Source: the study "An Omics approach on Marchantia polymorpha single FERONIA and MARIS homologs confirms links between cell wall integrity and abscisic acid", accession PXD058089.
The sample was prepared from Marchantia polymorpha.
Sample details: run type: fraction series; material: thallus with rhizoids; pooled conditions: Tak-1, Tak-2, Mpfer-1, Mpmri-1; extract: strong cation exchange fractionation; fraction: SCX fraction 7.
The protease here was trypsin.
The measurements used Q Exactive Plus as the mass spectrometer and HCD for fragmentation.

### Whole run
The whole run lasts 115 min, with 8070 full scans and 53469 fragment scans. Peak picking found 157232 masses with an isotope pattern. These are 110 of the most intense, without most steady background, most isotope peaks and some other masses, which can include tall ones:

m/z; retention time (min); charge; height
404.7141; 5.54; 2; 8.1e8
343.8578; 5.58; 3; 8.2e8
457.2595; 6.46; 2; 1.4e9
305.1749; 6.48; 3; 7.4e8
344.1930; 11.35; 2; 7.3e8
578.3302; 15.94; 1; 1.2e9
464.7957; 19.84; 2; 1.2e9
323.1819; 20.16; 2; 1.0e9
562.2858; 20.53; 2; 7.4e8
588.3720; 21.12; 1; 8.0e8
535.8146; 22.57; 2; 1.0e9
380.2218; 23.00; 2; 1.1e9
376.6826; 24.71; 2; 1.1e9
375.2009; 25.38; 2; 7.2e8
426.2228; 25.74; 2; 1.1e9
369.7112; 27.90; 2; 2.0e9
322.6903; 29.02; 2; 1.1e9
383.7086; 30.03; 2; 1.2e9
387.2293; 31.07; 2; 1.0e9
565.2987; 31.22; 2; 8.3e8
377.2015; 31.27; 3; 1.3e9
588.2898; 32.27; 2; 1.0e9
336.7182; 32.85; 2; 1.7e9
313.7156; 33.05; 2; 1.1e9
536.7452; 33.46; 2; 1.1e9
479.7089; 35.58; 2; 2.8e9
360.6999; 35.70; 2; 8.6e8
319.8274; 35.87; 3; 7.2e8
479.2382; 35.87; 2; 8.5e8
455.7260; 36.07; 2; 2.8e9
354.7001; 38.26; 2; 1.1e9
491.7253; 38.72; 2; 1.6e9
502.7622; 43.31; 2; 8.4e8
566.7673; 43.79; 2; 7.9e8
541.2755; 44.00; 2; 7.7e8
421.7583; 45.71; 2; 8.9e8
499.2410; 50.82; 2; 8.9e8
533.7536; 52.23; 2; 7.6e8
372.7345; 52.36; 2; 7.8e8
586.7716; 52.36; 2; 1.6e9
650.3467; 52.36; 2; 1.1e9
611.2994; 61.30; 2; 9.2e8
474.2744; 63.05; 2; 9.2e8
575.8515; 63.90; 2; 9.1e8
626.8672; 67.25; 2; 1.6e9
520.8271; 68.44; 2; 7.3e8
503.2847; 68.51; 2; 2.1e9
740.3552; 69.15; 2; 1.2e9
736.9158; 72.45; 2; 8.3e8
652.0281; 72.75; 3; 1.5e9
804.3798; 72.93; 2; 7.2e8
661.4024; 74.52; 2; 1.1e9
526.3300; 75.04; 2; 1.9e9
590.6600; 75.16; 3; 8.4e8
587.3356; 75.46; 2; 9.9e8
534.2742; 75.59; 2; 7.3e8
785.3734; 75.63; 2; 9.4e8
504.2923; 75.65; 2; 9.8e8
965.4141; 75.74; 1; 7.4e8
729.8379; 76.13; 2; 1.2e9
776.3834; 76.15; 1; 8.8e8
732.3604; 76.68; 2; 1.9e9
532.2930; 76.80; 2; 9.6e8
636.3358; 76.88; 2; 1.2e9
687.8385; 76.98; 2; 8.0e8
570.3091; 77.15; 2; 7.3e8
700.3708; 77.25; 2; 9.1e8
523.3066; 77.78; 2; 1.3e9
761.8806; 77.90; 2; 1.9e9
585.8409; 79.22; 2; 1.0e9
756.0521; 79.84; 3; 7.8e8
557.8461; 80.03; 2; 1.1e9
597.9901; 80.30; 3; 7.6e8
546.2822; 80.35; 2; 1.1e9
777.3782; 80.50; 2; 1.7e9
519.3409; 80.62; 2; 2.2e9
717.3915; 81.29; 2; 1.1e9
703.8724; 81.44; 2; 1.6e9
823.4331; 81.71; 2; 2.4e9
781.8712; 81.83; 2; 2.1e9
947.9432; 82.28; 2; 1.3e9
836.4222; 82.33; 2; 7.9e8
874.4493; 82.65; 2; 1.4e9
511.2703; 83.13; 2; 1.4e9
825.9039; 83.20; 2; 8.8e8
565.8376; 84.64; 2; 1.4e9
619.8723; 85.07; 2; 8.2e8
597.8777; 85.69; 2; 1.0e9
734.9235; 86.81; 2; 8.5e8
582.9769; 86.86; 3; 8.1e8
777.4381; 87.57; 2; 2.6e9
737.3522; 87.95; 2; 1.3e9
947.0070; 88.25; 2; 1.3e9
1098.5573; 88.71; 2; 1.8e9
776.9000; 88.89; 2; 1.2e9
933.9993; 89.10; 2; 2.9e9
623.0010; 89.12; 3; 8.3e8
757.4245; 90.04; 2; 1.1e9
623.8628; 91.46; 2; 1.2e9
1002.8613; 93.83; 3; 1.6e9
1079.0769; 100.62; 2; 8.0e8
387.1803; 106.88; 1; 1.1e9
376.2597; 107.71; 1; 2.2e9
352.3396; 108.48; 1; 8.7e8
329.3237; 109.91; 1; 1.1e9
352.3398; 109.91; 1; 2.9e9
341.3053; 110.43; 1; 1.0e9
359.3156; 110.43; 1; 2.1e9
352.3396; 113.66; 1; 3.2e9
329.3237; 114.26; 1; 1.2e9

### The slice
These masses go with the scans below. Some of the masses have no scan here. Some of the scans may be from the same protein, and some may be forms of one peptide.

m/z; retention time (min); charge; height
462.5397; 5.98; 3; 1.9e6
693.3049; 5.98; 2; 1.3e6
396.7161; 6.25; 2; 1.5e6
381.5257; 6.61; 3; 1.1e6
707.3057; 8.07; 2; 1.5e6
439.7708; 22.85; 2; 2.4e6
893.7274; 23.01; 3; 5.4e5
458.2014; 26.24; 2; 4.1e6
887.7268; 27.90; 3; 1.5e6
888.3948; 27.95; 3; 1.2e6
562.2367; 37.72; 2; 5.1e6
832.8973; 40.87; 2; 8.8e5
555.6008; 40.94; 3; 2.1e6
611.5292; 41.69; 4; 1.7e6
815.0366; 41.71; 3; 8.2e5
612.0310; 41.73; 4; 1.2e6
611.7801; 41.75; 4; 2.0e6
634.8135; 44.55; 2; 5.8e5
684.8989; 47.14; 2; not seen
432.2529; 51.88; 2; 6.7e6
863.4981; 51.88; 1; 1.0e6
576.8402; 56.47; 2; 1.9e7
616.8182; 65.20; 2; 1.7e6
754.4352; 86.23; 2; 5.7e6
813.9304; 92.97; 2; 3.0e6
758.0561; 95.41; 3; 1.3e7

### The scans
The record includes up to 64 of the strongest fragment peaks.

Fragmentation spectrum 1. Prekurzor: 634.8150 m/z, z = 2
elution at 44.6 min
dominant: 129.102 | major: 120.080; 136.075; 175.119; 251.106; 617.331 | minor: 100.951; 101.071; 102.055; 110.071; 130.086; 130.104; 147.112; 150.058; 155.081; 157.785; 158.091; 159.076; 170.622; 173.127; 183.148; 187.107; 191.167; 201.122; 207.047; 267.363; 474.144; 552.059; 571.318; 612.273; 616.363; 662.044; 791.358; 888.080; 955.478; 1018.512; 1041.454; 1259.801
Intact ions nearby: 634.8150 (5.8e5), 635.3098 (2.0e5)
Matched peaks: -
Proposed sequence: unidentified

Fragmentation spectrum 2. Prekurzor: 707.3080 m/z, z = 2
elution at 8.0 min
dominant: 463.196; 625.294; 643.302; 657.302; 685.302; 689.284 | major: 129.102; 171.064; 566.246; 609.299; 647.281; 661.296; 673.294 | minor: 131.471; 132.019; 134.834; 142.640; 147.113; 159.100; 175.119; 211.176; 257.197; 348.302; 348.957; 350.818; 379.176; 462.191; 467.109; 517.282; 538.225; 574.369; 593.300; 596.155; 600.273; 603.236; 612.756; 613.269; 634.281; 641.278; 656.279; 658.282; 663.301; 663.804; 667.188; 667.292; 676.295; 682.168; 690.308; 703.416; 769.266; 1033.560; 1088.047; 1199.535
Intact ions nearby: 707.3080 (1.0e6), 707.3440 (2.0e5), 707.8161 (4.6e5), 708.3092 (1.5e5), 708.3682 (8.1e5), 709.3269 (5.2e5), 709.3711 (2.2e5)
Matched peaks: -
Proposed sequence: no reliable match

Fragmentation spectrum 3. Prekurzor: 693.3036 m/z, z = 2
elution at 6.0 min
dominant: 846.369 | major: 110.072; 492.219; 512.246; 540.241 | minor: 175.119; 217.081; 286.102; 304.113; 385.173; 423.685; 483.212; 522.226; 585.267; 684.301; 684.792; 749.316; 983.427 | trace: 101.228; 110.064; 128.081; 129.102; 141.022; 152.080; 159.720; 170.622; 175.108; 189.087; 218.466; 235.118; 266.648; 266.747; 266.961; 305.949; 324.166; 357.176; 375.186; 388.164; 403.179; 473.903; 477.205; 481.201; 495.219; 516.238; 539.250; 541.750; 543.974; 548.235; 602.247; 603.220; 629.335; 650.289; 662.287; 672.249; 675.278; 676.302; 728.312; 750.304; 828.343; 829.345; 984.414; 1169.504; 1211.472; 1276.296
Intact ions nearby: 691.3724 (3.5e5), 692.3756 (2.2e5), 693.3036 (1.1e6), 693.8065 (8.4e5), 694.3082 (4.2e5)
Matched peaks: {"846.369": "y9+", "110.072": "immonium H", "540.241": "b5+", "512.246": "a5+", "492.219": "y10++", "983.427": "y10+", "175.119": "y1+", "483.212": "y10-H2O++", "385.173": "b4-H2O+", "585.267": "y12++", "304.113": "b3+", "684.301": "prec-H2O++", "684.792": "prec-NH3++", "286.102": "b3-H2O+", "749.316": "y8+", "217.081": "b2+", "423.685": "y9++", "522.226": "b5-H2O+", "189.087": "a2+", "324.166": "internal SVH", "548.235": "y6+", "829.345": "y9-NH3+", "235.118": "internal HP", "541.750": "y11++", "662.287": "y7+", "403.179": "b4+", "1211.472": "b13+", "375.186": "a4+"}
Proposed sequence: SESVHPSNGGGSDR
Confidence: 0.99

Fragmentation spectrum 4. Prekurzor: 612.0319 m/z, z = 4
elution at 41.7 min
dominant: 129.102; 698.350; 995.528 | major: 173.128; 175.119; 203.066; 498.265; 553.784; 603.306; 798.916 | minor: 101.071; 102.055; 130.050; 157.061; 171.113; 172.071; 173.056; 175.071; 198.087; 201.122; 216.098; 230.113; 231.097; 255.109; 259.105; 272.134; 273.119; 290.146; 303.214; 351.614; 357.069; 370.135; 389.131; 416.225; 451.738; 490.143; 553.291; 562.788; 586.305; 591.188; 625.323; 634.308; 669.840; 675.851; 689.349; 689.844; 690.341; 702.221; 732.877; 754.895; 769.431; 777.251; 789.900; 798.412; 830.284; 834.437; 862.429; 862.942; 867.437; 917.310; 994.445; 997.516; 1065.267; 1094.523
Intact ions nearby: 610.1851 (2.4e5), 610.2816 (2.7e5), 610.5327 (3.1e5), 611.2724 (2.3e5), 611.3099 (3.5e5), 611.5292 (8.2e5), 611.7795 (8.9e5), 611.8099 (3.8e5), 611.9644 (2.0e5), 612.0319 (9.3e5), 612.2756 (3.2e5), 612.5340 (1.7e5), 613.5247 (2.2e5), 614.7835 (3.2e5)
Matched peaks: {"698.350": "y12++", "995.528": "y8+", "129.102": "y1-H2O+", "498.265": "y8++", "553.784": "y9-NH3++", "203.066": "b2+", "173.128": "internal SL-CO", "798.916": "y14++ isotope", "690.341": "y19+++", "102.055": "immonium E", "917.310": "b10-H2O+", "689.844": "y12-NH3++", "669.840": "y11++", "798.412": "y14++", "175.071": "a2+", "754.895": "y13++", "769.431": "y6+", "101.071": "immonium Q", "553.291": "y9-H2O++", "303.214": "y2+", "591.188": "b6+", "689.349": "y12-H2O++", "777.251": "b8+", "273.119": "internal GNT", "216.098": "internal NT", "198.087": "internal NT-H2O", "230.113": "internal TQ", "255.109": "internal GNT-H2O", "389.131": "internal GDDT", "201.122": "internal SL", "173.056": "internal DG", "862.429": "y16++", "272.134": "internal DR", "171.113": "internal LG", "490.143": "b5+", "830.284": "b9-H2O+", "789.900": "y14-NH3++", "172.071": "internal GN", "231.097": "internal TE", "702.221": "b7-H2O+"}
Proposed sequence: SDGDDTEGASLGNTQPETHLDRK as its M+2 isotope
Confidence: 0.99

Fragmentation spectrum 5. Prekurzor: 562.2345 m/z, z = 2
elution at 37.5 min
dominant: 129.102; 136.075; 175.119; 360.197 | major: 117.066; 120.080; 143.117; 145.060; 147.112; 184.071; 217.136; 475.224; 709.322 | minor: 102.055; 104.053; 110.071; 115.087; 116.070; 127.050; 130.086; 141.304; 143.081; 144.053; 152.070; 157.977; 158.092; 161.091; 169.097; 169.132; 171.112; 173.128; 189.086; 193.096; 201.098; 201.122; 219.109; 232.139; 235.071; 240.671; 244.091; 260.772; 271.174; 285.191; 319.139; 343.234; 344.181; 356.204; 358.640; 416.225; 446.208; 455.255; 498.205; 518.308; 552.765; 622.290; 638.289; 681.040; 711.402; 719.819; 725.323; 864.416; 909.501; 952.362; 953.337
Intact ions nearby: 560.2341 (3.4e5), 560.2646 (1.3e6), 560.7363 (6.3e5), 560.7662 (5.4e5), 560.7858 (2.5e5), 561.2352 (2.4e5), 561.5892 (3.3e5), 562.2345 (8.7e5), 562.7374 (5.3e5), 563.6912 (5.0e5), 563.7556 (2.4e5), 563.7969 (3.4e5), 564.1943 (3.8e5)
Matched peaks: -
Proposed sequence: no confident match

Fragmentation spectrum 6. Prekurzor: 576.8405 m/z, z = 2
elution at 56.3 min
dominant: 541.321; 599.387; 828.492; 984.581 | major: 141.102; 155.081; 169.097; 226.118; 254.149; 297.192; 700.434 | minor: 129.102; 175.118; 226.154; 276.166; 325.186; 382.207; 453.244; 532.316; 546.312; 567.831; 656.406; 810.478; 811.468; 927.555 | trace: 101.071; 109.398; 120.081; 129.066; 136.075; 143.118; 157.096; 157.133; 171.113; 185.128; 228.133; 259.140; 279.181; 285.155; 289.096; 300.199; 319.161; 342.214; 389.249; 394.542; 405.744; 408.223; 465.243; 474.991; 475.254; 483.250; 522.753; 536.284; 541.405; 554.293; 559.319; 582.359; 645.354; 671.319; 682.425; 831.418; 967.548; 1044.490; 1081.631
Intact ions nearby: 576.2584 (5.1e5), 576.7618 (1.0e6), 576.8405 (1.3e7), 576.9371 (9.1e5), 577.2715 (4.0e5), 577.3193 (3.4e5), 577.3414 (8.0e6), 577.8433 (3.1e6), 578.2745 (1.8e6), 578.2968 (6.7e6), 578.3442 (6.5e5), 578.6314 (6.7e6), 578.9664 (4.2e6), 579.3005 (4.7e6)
Matched peaks: {"541.321": "y10++", "828.492": "y7+", "599.387": "y5+", "984.581": "y9+", "700.434": "y6+", "297.192": "a4+", "141.102": "a2+", "226.118": "b3+", "254.149": "internal PGV", "169.097": "b2+", "155.081": "internal PG", "325.186": "b4+", "382.207": "internal PGVQ", "532.316": "y10-H2O++", "811.468": "y7-NH3+", "175.118": "y1+", "129.102": "internal GV-CO", "927.555": "y8+", "276.166": "y2+", "810.478": "y7-H2O+", "453.244": "b5+", "567.831": "prec-H2O++", "389.249": "y3+", "405.744": "y7-H2O++", "228.133": "internal VQ", "682.425": "y6-H2O+", "300.199": "y5++", "259.140": "y2-NH3+", "582.359": "y5-NH3+", "1081.631": "y10+", "101.071": "immonium Q", "967.548": "y9-NH3+", "536.284": "b6-H2O+", "285.155": "internal GVQ", "157.096": "internal GV", "554.293": "b6+"}
Proposed sequence: APGVQTPLITR
Confidence: 0.99

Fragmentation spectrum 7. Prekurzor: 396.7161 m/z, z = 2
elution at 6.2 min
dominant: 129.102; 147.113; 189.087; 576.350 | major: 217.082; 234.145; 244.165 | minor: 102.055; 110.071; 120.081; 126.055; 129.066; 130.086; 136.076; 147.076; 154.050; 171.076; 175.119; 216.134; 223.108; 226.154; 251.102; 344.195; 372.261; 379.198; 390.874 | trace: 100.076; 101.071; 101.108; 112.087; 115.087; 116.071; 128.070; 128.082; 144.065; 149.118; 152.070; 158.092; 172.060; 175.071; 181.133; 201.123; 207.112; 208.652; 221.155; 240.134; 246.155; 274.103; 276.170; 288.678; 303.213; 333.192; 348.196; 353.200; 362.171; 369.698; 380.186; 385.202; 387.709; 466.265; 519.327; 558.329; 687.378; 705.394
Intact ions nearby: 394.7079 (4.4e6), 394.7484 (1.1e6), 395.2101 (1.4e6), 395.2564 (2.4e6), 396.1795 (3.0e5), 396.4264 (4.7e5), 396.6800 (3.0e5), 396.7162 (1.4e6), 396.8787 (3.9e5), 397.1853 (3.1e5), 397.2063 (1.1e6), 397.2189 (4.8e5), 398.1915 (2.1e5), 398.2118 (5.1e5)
Matched peaks: {"129.102": "y1-H2O+", "147.113": "y1+", "189.087": "a2+", "576.350": "y5+", "244.165": "y2+", "217.082": "b2+", "130.086": "y1-NH3+", "102.055": "immonium E", "344.195": "y6-H2O++", "226.154": "y2-H2O+", "372.261": "y3+", "120.081": "immonium F", "705.394": "y6+", "333.192": "internal GFK", "274.103": "b3+", "288.678": "y5++", "276.170": "internal FK", "687.378": "y6-H2O+", "519.327": "y4+", "101.108": "immonium K", "353.200": "y6++", "387.709": "prec-H2O++"}
Proposed sequence: SEGFKPK
Confidence: 0.99

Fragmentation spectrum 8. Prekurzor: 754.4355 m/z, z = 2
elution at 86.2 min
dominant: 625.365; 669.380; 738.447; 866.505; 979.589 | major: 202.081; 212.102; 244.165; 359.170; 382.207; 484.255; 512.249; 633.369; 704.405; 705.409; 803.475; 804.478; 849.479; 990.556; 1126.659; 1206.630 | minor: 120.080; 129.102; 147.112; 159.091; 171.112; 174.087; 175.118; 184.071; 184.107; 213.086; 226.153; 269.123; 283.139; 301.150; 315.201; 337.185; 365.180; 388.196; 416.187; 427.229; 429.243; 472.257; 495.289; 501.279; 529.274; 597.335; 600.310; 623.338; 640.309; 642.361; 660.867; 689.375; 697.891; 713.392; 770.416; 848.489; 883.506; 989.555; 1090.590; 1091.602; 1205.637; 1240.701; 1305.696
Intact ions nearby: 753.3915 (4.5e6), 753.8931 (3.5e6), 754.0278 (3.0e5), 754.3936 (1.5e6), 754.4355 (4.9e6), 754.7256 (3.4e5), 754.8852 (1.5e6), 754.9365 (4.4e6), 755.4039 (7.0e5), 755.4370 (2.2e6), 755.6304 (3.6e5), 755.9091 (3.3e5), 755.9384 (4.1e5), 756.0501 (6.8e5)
Matched peaks: {"625.365": "y6+", "866.505": "y8+", "979.589": "y9+", "738.447": "y7+", "669.380": "y12++", "244.165": "y2+", "212.102": "internal PN", "1126.659": "y10+", "512.249": "b5-NH3+", "359.170": "internal PNF", "382.207": "b4+", "849.479": "y8-NH3+", "529.274": "b5+", "365.180": "b4-NH3+", "120.080": "immonium F", "283.139": "internal NAP", "501.279": "a5+", "315.201": "y3+", "697.891": "y13++", "429.243": "y4+", "269.123": "internal GPN", "770.416": "b7+", "1240.701": "y11+", "129.102": "y1-H2O+", "713.392": "internal PNFLQL", "642.361": "b6+", "883.506": "b8+", "171.112": "b2+", "147.112": "y1+", "600.310": "internal PNFLQ", "472.257": "internal PNFL", "184.107": "internal PN-CO", "226.153": "y2-H2O+", "660.867": "y12-NH3++", "689.375": "y13-NH3++"}
Proposed sequence: LGPNFLQLPVNAPK
Confidence: 0.99

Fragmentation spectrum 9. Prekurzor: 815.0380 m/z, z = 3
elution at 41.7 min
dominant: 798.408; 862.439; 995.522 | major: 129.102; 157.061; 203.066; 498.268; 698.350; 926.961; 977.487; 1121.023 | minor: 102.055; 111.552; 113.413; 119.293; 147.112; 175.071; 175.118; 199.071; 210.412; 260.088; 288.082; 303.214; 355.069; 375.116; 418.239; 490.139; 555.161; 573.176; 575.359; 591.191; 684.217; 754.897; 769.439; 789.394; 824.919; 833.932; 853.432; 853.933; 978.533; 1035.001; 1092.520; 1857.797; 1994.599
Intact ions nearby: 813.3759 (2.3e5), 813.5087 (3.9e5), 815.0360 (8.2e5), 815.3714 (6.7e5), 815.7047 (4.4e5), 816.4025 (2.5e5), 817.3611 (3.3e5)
Matched peaks: {"862.439": "y16++", "798.408": "y14++", "995.522": "y8+", "926.961": "y17++", "698.350": "y12++", "203.066": "b2+", "977.487": "y18++", "129.102": "y1-H2O+", "1121.023": "y21++", "498.268": "y8++", "303.214": "y2+", "853.933": "y16-NH3++", "754.897": "y13++", "1035.001": "y19++", "833.932": "y15++", "175.071": "a2+", "573.176": "b6-H2O+", "769.439": "y6+", "853.432": "y16-H2O++", "260.088": "b3+", "288.082": "internal DGD", "147.112": "y1+", "1092.520": "y20++", "490.139": "b5+", "789.394": "y14-H2O++", "824.919": "y15-H2O++", "102.055": "immonium E", "375.116": "b4+", "418.239": "y3+", "591.191": "b6+"}
Proposed sequence: SDGDDTEGASLGNTQPETHLDRK
Confidence: 0.99

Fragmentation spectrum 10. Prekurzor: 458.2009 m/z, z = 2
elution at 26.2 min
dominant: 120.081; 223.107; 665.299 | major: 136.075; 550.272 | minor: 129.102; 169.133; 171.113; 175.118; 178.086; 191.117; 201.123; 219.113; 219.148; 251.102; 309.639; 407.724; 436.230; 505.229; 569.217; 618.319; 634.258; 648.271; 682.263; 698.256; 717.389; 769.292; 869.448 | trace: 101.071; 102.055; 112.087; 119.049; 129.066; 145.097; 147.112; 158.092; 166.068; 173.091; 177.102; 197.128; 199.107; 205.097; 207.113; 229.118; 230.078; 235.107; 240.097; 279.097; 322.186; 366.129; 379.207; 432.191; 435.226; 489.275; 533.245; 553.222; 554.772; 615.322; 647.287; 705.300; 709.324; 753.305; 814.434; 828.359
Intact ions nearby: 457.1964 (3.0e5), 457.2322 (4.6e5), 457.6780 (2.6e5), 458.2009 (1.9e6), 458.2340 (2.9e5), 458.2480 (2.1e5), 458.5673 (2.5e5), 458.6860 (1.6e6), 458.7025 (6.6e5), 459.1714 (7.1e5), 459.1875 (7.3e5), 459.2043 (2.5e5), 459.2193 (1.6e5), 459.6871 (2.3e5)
Matched peaks: {"223.107": "a2+", "120.081": "immonium F", "665.299": "y6+", "136.075": "immonium Y", "550.272": "y5+", "175.118": "y1+", "251.102": "b2+", "436.230": "y4+", "648.271": "y6-NH3+", "647.287": "y6-H2O+", "158.092": "y1-NH3+", "533.245": "y5-NH3+", "279.097": "internal YD", "828.359": "y7+", "205.097": "internal GF", "177.102": "internal GF-CO", "366.129": "b3+", "379.207": "y3+", "322.186": "y2+", "230.078": "internal DN", "112.087": "immonium R-NH3"}
Proposed sequence: SYDNGGFR
Confidence: 0.99
Likely also present: TPVENSLR [z=2] - b2+ 199.107, y4+ 489.275, y5+ 618.319, y6+ 717.389, y7+ 814.434

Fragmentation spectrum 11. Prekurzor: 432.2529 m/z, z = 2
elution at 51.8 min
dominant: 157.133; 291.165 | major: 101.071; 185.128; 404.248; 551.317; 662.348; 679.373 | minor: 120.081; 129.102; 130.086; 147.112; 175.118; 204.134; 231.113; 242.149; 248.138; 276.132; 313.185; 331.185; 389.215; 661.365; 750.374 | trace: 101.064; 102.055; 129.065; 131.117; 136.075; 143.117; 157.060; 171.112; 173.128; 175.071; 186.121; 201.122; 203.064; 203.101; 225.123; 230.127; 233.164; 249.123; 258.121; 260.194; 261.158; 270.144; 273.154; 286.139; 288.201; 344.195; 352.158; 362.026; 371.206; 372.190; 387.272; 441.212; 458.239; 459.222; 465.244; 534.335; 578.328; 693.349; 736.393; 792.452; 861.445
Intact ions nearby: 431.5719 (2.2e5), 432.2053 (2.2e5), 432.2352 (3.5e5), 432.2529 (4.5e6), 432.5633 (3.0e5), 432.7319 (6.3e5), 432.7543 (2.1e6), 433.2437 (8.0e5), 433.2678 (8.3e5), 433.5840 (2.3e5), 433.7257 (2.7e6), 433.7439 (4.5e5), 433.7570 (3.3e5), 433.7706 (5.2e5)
Matched peaks: {"157.133": "a2+", "291.165": "y3+", "551.317": "y5+", "662.348": "y6-NH3+", "679.373": "y6+", "185.128": "b2+", "101.071": "immonium Q", "404.248": "y4+", "331.185": "y6-H2O++", "129.102": "y1-H2O+", "204.134": "y2+", "147.112": "y1+", "661.365": "y6-H2O+", "120.081": "immonium F", "276.132": "internal QF", "389.215": "internal LQF", "313.185": "b3+", "242.149": "internal LQ", "248.138": "internal QF-CO", "130.086": "y1-NH3+", "233.164": "internal FI-CO", "186.121": "y2-H2O+", "273.154": "y3-H2O+", "201.122": "internal IS", "261.158": "internal FI", "792.452": "y7+", "173.128": "internal IS-CO"}
Proposed sequence: ALQFISGK
Confidence: 0.99

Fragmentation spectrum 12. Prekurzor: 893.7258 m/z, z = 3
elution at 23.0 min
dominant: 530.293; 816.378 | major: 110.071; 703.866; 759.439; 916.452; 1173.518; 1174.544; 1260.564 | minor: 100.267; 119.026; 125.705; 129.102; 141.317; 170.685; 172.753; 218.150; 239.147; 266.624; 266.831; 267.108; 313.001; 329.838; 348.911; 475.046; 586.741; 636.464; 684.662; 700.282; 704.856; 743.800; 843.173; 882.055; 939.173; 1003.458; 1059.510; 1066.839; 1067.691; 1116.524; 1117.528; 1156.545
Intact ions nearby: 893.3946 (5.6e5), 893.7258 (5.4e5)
Matched peaks: {"530.293": "y5+", "816.378": "y8+", "110.071": "immonium H", "1260.564": "y14+", "743.800": "b14-H2O++", "700.282": "b13-H2O++", "267.108": "b2+", "1117.528": "y12+ isotope", "129.102": "y1-H2O+", "218.150": "y2+", "1116.524": "y12+", "1156.545": "y13-NH3+", "1059.510": "y11+", "586.741": "b10++"}
Proposed sequence: HEM[+15.9949]VKDEATDSGTSGGGSVGNDPNTAK as its M+2 isotope
Confidence: 0.90

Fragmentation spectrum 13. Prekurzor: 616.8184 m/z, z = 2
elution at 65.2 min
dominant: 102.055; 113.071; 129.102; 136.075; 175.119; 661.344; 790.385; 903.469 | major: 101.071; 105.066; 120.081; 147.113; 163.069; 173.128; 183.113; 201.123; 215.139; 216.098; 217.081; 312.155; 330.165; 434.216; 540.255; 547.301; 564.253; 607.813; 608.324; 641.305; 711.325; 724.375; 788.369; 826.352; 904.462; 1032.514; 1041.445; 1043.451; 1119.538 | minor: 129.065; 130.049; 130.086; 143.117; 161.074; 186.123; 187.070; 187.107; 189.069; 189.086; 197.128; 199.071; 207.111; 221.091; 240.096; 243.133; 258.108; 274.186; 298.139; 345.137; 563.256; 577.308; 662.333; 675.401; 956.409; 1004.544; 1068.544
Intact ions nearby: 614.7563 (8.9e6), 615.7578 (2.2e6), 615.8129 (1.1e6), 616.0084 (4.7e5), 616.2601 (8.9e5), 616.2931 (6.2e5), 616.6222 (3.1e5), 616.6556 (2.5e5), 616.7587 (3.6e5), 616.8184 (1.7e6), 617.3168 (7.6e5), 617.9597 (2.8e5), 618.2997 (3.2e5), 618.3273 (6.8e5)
Matched peaks: {"790.385": "y6+", "175.119": "y1+", "661.344": "y5+", "102.055": "immonium E", "903.469": "y7+", "312.155": "b3-H2O+", "1119.538": "y9+", "201.123": "b2+", "1032.514": "y8+", "434.216": "y3+", "183.113": "b2-H2O+", "330.165": "b3+", "173.128": "a2+", "607.813": "prec-H2O++", "547.301": "y4+", "274.186": "y2+"}
Proposed sequence: LSELENIC[+57.0215]VR
Confidence: 0.99

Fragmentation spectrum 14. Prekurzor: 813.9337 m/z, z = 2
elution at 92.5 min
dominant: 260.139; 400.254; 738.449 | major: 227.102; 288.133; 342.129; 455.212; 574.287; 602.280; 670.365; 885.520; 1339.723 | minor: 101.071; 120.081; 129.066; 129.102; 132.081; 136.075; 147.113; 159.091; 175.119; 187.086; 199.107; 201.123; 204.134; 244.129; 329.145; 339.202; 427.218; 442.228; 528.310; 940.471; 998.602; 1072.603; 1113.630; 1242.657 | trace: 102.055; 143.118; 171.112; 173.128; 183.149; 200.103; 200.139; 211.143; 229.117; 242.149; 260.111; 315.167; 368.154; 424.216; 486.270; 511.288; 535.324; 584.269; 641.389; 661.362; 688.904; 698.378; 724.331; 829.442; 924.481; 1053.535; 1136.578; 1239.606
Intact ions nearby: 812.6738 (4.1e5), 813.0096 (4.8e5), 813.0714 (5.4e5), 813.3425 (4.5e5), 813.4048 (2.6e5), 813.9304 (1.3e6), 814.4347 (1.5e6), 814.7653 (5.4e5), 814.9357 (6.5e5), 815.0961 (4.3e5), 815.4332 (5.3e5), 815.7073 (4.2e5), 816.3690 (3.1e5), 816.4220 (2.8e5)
Matched peaks: {"738.449": "y7+", "400.254": "y4+", "260.139": "a2+", "342.129": "internal PED", "670.365": "y12++", "1339.723": "y12+", "288.133": "b2+", "885.520": "y8+", "227.102": "internal PE", "455.212": "internal PEDL", "602.280": "internal PEDLF", "204.134": "y2+", "199.107": "internal PE-CO", "1113.630": "y10+", "120.081": "immonium F", "339.202": "internal PLQ", "129.102": "y1-H2O+", "201.123": "internal DL-CO", "998.602": "y9+", "147.113": "y1+", "159.091": "immonium W", "101.071": "immonium Q", "528.310": "y5+", "511.288": "y5-NH3+", "486.270": "internal FPLQ", "242.149": "internal LQ", "211.143": "internal PL", "724.331": "b6-H2O+", "102.055": "immonium E", "535.324": "internal PLQPV", "183.149": "internal PL-CO", "229.117": "internal DL", "661.362": "y12-H2O++"}
Proposed sequence: TWPEDLFPLQPVGK
Confidence: 0.99

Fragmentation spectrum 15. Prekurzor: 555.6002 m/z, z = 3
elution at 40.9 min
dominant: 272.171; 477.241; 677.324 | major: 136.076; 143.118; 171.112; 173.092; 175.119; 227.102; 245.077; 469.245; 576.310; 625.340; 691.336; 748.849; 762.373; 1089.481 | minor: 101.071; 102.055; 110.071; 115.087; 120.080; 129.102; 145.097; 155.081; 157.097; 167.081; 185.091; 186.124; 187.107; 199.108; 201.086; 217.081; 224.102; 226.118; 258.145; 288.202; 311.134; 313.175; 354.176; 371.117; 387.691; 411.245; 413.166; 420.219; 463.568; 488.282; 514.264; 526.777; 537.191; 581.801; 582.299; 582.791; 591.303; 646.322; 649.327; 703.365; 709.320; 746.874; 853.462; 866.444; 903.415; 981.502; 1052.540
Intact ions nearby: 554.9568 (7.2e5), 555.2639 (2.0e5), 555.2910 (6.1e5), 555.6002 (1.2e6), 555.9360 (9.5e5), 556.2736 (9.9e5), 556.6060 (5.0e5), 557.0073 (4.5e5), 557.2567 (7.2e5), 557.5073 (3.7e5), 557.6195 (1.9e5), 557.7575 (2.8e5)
Matched peaks: {"477.241": "y5+", "677.324": "b5+", "1089.481": "b9+", "136.076": "immonium Y", "175.119": "y1+", "691.336": "y7+", "576.310": "y6+", "762.373": "y8+", "903.415": "b7+", "514.264": "b4+", "420.219": "y4+", "413.166": "internal PEAD", "102.055": "immonium E", "649.327": "a5+", "387.691": "b6++"}
Proposed sequence: LRDEYPEADVGSASR
Confidence: 0.99
Likely also present: VASPQQAQEVHAEIR [z=3] - b2+ 171.112, b3+ 258.145, y2+ 288.202, y4+ 488.282, y5+ 625.340, y9+ 1052.540

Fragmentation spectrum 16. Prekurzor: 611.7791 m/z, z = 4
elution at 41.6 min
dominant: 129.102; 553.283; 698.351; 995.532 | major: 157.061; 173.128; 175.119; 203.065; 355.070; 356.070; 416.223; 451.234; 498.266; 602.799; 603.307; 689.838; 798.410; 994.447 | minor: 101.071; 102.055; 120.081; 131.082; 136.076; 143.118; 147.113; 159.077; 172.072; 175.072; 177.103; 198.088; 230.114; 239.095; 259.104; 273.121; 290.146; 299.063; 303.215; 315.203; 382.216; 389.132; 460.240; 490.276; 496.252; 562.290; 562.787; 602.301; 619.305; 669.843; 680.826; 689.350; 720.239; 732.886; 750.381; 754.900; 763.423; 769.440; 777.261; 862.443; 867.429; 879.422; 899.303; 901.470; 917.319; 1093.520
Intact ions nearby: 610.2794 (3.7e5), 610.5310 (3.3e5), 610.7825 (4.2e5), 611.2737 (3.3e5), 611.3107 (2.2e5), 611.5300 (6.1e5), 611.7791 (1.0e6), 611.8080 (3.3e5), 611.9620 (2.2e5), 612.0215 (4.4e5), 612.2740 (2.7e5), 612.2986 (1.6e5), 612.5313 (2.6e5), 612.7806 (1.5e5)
Matched peaks: {"698.351": "y12++", "129.102": "y1-H2O+", "553.283": "y9-H2O++", "995.532": "y8+", "498.266": "y8++", "689.838": "y12-NH3++", "203.065": "b2+", "798.410": "y14++", "754.900": "y13++", "303.215": "y2+", "175.072": "a2+", "917.319": "b10-H2O+", "389.132": "internal GDDT", "669.843": "y11++", "862.443": "y16++", "689.350": "y12-H2O++", "102.055": "immonium E", "273.121": "internal GNT", "777.261": "b8+", "101.071": "immonium Q", "147.113": "y1+", "562.787": "y9++ isotope", "769.440": "y6+", "720.239": "b7+", "562.290": "y9++"}
Proposed sequence: SDGDDTEGASLGNTQPETHLDRK as its M+1 isotope
Confidence: 0.99

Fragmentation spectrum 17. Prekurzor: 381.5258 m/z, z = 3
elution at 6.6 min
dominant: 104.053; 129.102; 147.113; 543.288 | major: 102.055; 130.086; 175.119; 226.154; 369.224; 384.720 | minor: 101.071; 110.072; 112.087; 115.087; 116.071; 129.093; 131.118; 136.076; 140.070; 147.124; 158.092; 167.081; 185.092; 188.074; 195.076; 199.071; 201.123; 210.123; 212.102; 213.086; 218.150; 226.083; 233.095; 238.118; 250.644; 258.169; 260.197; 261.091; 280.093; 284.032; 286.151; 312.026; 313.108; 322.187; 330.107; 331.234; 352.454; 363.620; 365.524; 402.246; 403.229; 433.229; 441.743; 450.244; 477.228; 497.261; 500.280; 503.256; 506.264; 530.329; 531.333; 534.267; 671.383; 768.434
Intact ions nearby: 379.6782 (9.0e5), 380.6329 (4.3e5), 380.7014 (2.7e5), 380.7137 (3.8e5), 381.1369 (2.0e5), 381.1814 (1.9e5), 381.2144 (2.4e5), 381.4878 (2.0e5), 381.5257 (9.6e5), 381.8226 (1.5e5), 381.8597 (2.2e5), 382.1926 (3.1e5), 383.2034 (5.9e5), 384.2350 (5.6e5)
Matched peaks: {"129.102": "y1-H2O+", "543.288": "y5+", "104.053": "immonium M", "147.113": "y1+", "384.720": "y7++", "130.086": "y1-NH3+", "102.055": "immonium E", "497.261": "y9-H2O++", "233.095": "a2+", "506.264": "y9++", "433.229": "y8-NH3++", "768.434": "y7+", "261.091": "b2+", "441.743": "y8++", "218.150": "y2+", "201.123": "y2-NH3+", "671.383": "y6+"}
Proposed sequence: MENPKPNNAK
Confidence: 0.99

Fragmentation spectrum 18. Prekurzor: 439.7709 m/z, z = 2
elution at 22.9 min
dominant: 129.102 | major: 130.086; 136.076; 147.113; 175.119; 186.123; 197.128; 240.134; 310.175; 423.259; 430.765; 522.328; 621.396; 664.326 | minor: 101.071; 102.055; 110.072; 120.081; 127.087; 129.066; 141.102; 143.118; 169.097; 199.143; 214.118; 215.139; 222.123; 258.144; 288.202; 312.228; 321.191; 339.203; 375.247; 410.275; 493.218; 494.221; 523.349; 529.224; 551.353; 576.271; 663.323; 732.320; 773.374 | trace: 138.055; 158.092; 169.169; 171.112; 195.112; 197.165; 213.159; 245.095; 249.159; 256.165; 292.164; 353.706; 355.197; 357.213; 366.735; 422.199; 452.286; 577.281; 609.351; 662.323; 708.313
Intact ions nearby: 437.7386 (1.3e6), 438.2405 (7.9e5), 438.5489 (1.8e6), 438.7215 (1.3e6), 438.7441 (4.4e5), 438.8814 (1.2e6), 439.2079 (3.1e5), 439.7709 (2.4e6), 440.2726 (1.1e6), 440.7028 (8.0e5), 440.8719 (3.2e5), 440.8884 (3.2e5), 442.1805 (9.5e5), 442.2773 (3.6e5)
Matched peaks: {"129.102": "y1-H2O+", "310.175": "y2+", "147.113": "y1+", "240.134": "b2-H2O+", "430.765": "prec-H2O++", "621.396": "y5+", "423.259": "y3+", "136.076": "immonium Y", "130.086": "y1-NH3+", "522.328": "y4+", "339.203": "b3-H2O+", "102.055": "a1+", "199.143": "internal VV", "551.353": "b5-H2O+", "312.228": "internal VVI", "375.247": "y6++", "258.144": "b2+", "357.213": "b3+", "292.164": "y2-H2O+", "366.735": "y6-NH3++", "213.159": "internal VI"}
Proposed sequence: EKVVIYK
Confidence: 0.99

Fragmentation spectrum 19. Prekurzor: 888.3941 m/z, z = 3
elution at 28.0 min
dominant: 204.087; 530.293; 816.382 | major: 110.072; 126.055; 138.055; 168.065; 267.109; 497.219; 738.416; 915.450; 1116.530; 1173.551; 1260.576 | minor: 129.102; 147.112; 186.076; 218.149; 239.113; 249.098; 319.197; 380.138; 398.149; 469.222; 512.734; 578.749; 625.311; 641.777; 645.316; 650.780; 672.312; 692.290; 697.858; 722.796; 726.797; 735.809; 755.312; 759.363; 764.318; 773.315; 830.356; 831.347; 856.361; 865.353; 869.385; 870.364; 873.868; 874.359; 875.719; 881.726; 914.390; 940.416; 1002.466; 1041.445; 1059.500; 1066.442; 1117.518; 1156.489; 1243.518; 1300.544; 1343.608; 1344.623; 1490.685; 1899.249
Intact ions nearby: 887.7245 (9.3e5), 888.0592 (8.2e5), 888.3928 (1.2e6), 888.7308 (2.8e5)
Matched peaks: {"530.293": "y5+", "816.382": "y8+", "267.109": "b2+", "1173.551": "y13+", "110.072": "immonium H", "497.219": "b4+", "1260.576": "y14+", "1116.530": "y12+", "915.450": "y9+", "1059.500": "y11+", "1344.623": "y15-H2O+ isotope", "865.353": "b18-NH3++", "1156.489": "b10+", "645.316": "y6+", "578.749": "b10++", "1066.442": "b22++", "692.290": "b13-H2O++", "1343.608": "y15-H2O+", "735.809": "b14-H2O++", "239.113": "a2+", "398.149": "b3+", "147.112": "y1+", "672.312": "y15-H2O++", "759.363": "y7+", "129.102": "y1-H2O+", "873.868": "b18++", "249.098": "b2-H2O+", "469.222": "a4+", "1300.544": "b12+", "380.138": "b3-H2O+", "914.390": "b19-H2O++", "940.416": "b8+", "625.311": "b5+", "1243.518": "b11+", "319.197": "y3+", "641.777": "b12-H2O++", "869.385": "b7+", "830.356": "b17++", "218.149": "y2+", "881.726": "prec-H2O+++", "773.315": "b15++", "650.780": "b12++", "764.318": "b15-H2O++"}
Proposed sequence: HEMVKDEATDSGTSGGGSVGNDPNTAK as its M+2 isotope
Confidence: 0.99

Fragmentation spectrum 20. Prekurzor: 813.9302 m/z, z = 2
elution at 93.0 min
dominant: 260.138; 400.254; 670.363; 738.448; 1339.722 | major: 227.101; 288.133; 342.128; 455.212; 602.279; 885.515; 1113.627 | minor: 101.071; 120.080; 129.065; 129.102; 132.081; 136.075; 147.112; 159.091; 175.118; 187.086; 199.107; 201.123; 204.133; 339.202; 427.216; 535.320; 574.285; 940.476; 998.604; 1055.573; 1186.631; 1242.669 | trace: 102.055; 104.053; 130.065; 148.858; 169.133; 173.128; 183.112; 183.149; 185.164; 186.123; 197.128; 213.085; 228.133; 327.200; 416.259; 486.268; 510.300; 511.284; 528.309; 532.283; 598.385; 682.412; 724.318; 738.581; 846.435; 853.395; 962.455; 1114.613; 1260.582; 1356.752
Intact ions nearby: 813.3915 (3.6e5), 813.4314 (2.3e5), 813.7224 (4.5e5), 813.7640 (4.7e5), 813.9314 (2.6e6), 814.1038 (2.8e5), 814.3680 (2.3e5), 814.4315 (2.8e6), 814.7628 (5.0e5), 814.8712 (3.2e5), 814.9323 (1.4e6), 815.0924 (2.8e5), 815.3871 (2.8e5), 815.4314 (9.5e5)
Same precursor as scan 14. Shared peaks include that scan's y4+, y5+, y7+, y8+, y9+, y10+, y12+ and y12++.
Matched peaks: {"738.448": "y7+", "400.254": "y4+", "260.138": "a2+", "670.363": "y12++", "1339.722": "y12+", "342.128": "internal PED", "885.515": "y8+", "288.133": "b2+", "455.212": "internal PEDL", "602.279": "internal PEDLF", "227.101": "internal PE", "1113.627": "y10+", "204.133": "y2+", "120.080": "immonium F", "199.107": "internal PE-CO", "998.604": "y9+", "339.202": "internal PLQ", "1242.669": "y11+", "101.071": "immonium Q", "147.112": "y1+", "129.102": "y1-H2O+", "159.091": "immonium W", "535.320": "internal PLQPV", "528.309": "y5+", "511.284": "y5-NH3+", "197.128": "internal PV", "186.123": "y2-H2O+", "102.055": "immonium E", "486.268": "internal FPLQ", "169.133": "internal PV-CO"}
Proposed sequence: TWPEDLFPLQPVGK
Confidence: 0.99

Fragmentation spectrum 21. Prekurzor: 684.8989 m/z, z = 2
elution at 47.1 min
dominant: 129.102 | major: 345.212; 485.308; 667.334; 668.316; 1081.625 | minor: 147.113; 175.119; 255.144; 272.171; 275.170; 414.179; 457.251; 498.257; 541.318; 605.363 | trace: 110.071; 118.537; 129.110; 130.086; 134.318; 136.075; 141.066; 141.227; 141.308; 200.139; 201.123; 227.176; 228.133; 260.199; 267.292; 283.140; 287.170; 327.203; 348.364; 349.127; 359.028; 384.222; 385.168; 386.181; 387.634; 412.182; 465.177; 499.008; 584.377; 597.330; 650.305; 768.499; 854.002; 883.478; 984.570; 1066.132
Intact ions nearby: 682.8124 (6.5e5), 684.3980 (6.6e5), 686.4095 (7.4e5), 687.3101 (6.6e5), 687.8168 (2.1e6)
Matched peaks: {"129.102": "y1-H2O+", "1081.625": "y11+", "485.308": "y5+", "605.363": "y12++", "147.113": "y1+", "541.318": "y11++", "498.257": "internal PSEAI", "275.170": "y3+", "130.086": "y1-NH3+", "287.170": "b3+", "200.139": "y2-H2O+", "385.168": "internal PSEA", "201.123": "y2-NH3+", "768.499": "y8+", "883.478": "b9+", "584.377": "y6+", "141.066": "b2-H2O+", "984.570": "y10+", "384.222": "b4+"}
Proposed sequence: SAKPSEAIVPLGAK as its M+1 isotope
Confidence: 0.99

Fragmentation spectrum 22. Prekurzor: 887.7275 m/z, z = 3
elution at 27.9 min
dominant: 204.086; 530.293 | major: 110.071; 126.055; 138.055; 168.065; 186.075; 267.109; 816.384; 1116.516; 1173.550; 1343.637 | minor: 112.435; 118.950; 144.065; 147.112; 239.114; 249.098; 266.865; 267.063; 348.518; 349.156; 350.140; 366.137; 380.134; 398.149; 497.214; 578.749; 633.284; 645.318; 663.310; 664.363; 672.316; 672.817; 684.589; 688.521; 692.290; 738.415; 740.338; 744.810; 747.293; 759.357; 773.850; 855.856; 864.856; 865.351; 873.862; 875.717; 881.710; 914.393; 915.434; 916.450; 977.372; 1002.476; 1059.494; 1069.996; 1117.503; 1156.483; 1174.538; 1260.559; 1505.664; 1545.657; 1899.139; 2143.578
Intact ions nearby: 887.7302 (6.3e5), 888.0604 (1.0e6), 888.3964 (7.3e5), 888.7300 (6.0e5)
Matched peaks: {"530.293": "y5+", "816.384": "y8+", "1173.550": "y13+", "1343.637": "y15-H2O+", "267.109": "b2+", "110.071": "immonium H", "1116.516": "y12+", "1059.494": "y11+", "881.710": "prec-H2O+++", "1260.559": "y14+", "672.817": "y15-NH3++", "672.316": "y15-H2O++", "497.214": "b4+", "865.351": "b18-NH3++", "380.134": "b3-H2O+", "1002.476": "y10+", "1156.483": "b10+", "864.856": "b18-H2O++", "692.290": "b13-H2O++", "740.338": "b6+", "578.749": "b10++", "759.357": "y7+", "147.112": "y1+", "249.098": "b2-H2O+", "914.393": "b19-H2O++", "398.149": "b3+", "645.318": "y6+", "1505.664": "y17+", "239.114": "a2+", "873.862": "b18++", "744.810": "b14++", "1545.657": "b15+"}
Proposed sequence: HEMVKDEATDSGTSGGGSVGNDPNTAK
Confidence: 0.99

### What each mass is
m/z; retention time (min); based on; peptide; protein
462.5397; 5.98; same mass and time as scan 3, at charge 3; SESVHPSNGGGSDR; FYVE-type domain-containing protein (A0AAF6BPB7)
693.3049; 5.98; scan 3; SESVHPSNGGGSDR; FYVE-type domain-containing protein (A0AAF6BPB7)
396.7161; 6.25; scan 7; SEGFKPK; PUM-HD domain-containing protein (A0AAF6BV46)
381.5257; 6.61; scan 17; MENPKPNNAK; FYVE-type domain-containing protein (A0AAF6BPB7)
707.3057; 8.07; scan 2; unassigned; -
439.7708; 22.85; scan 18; EKVVIYK; Catalase (A0A176WQ60)
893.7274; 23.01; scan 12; HEM[+15.9949]VKDEATDSGTSGGGSVGNDPNTAK as its M+2 isotope; FYVE-type domain-containing protein (A0AAF6BPB7)
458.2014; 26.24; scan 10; SYDNGGFR; FYVE-type domain-containing protein (A0AAF6BPB7)
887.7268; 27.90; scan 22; HEMVKDEATDSGTSGGGSVGNDPNTAK; FYVE-type domain-containing protein (A0AAF6BPB7)
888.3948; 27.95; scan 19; HEMVKDEATDSGTSGGGSVGNDPNTAK as its M+2 isotope; FYVE-type domain-containing protein (A0AAF6BPB7)
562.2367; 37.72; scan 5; unassigned; -
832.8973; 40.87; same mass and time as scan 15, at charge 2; LRDEYPEADVGSASR; MHD1 domain-containing protein (A0A176VSY2)
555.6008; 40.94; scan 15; LRDEYPEADVGSASR; MHD1 domain-containing protein (A0A176VSY2)
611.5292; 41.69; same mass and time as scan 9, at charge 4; SDGDDTEGASLGNTQPETHLDRK; PUM-HD domain-containing protein (A0AAF6BV46)
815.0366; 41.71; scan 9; SDGDDTEGASLGNTQPETHLDRK; PUM-HD domain-containing protein (A0AAF6BV46)
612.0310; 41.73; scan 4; SDGDDTEGASLGNTQPETHLDRK as its M+2 isotope; PUM-HD domain-containing protein (A0AAF6BV46)
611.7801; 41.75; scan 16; SDGDDTEGASLGNTQPETHLDRK as its M+1 isotope; PUM-HD domain-containing protein (A0AAF6BV46)
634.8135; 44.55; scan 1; unassigned; -
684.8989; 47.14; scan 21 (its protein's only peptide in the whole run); SAKPSEAIVPLGAK as its M+1 isotope; PUM-HD domain-containing protein (A0A176VYZ3) (rests on one peptide)
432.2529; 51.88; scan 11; ALQFISGK; Nucleoside phosphorylase domain-containing protein (A0A2R6XAS6)
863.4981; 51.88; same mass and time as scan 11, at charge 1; ALQFISGK; Nucleoside phosphorylase domain-containing protein (A0A2R6XAS6)
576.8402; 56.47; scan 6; APGVQTPLITR; Catalase (A0A176WQ60)
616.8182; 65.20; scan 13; LSELENIC[+57.0215]VR; MHD1 domain-containing protein (A0A176VSY2)
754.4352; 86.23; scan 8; LGPNFLQLPVNAPK; Catalase (A0A176WQ60)
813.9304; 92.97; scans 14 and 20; TWPEDLFPLQPVGK; Catalase (A0A176WQ60)
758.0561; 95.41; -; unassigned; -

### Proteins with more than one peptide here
- Scans 3, 10, 12, 17, 19 and 22: 4 peptides of FYVE-type domain-containing protein (Mp_6g06950, A0AAF6BPB7). These scans cover residues 205-226, 384-410 and 499-508 of its 656 residues.
- Scans 4, 7, 9 and 16: 2 peptides of PUM-HD domain-containing protein (Mp_7g01710, A0AAF6BV46). These scans cover residues 49-55 and 111-133 of its 729 residues.
- Scans 6, 8, 14, 18 and 20: 4 peptides of Catalase (AXG93_1162s1230, A0A176WQ60). These scans cover residues 125-135, 325-338, 389-402 and 451-457 of its 528 residues.
- Scans 13 and 15: 2 peptides of MHD1 domain-containing protein (AXG93_2997s1100, A0A176VSY2). These scans cover residues 691-700 and 898-912 of its 963 residues.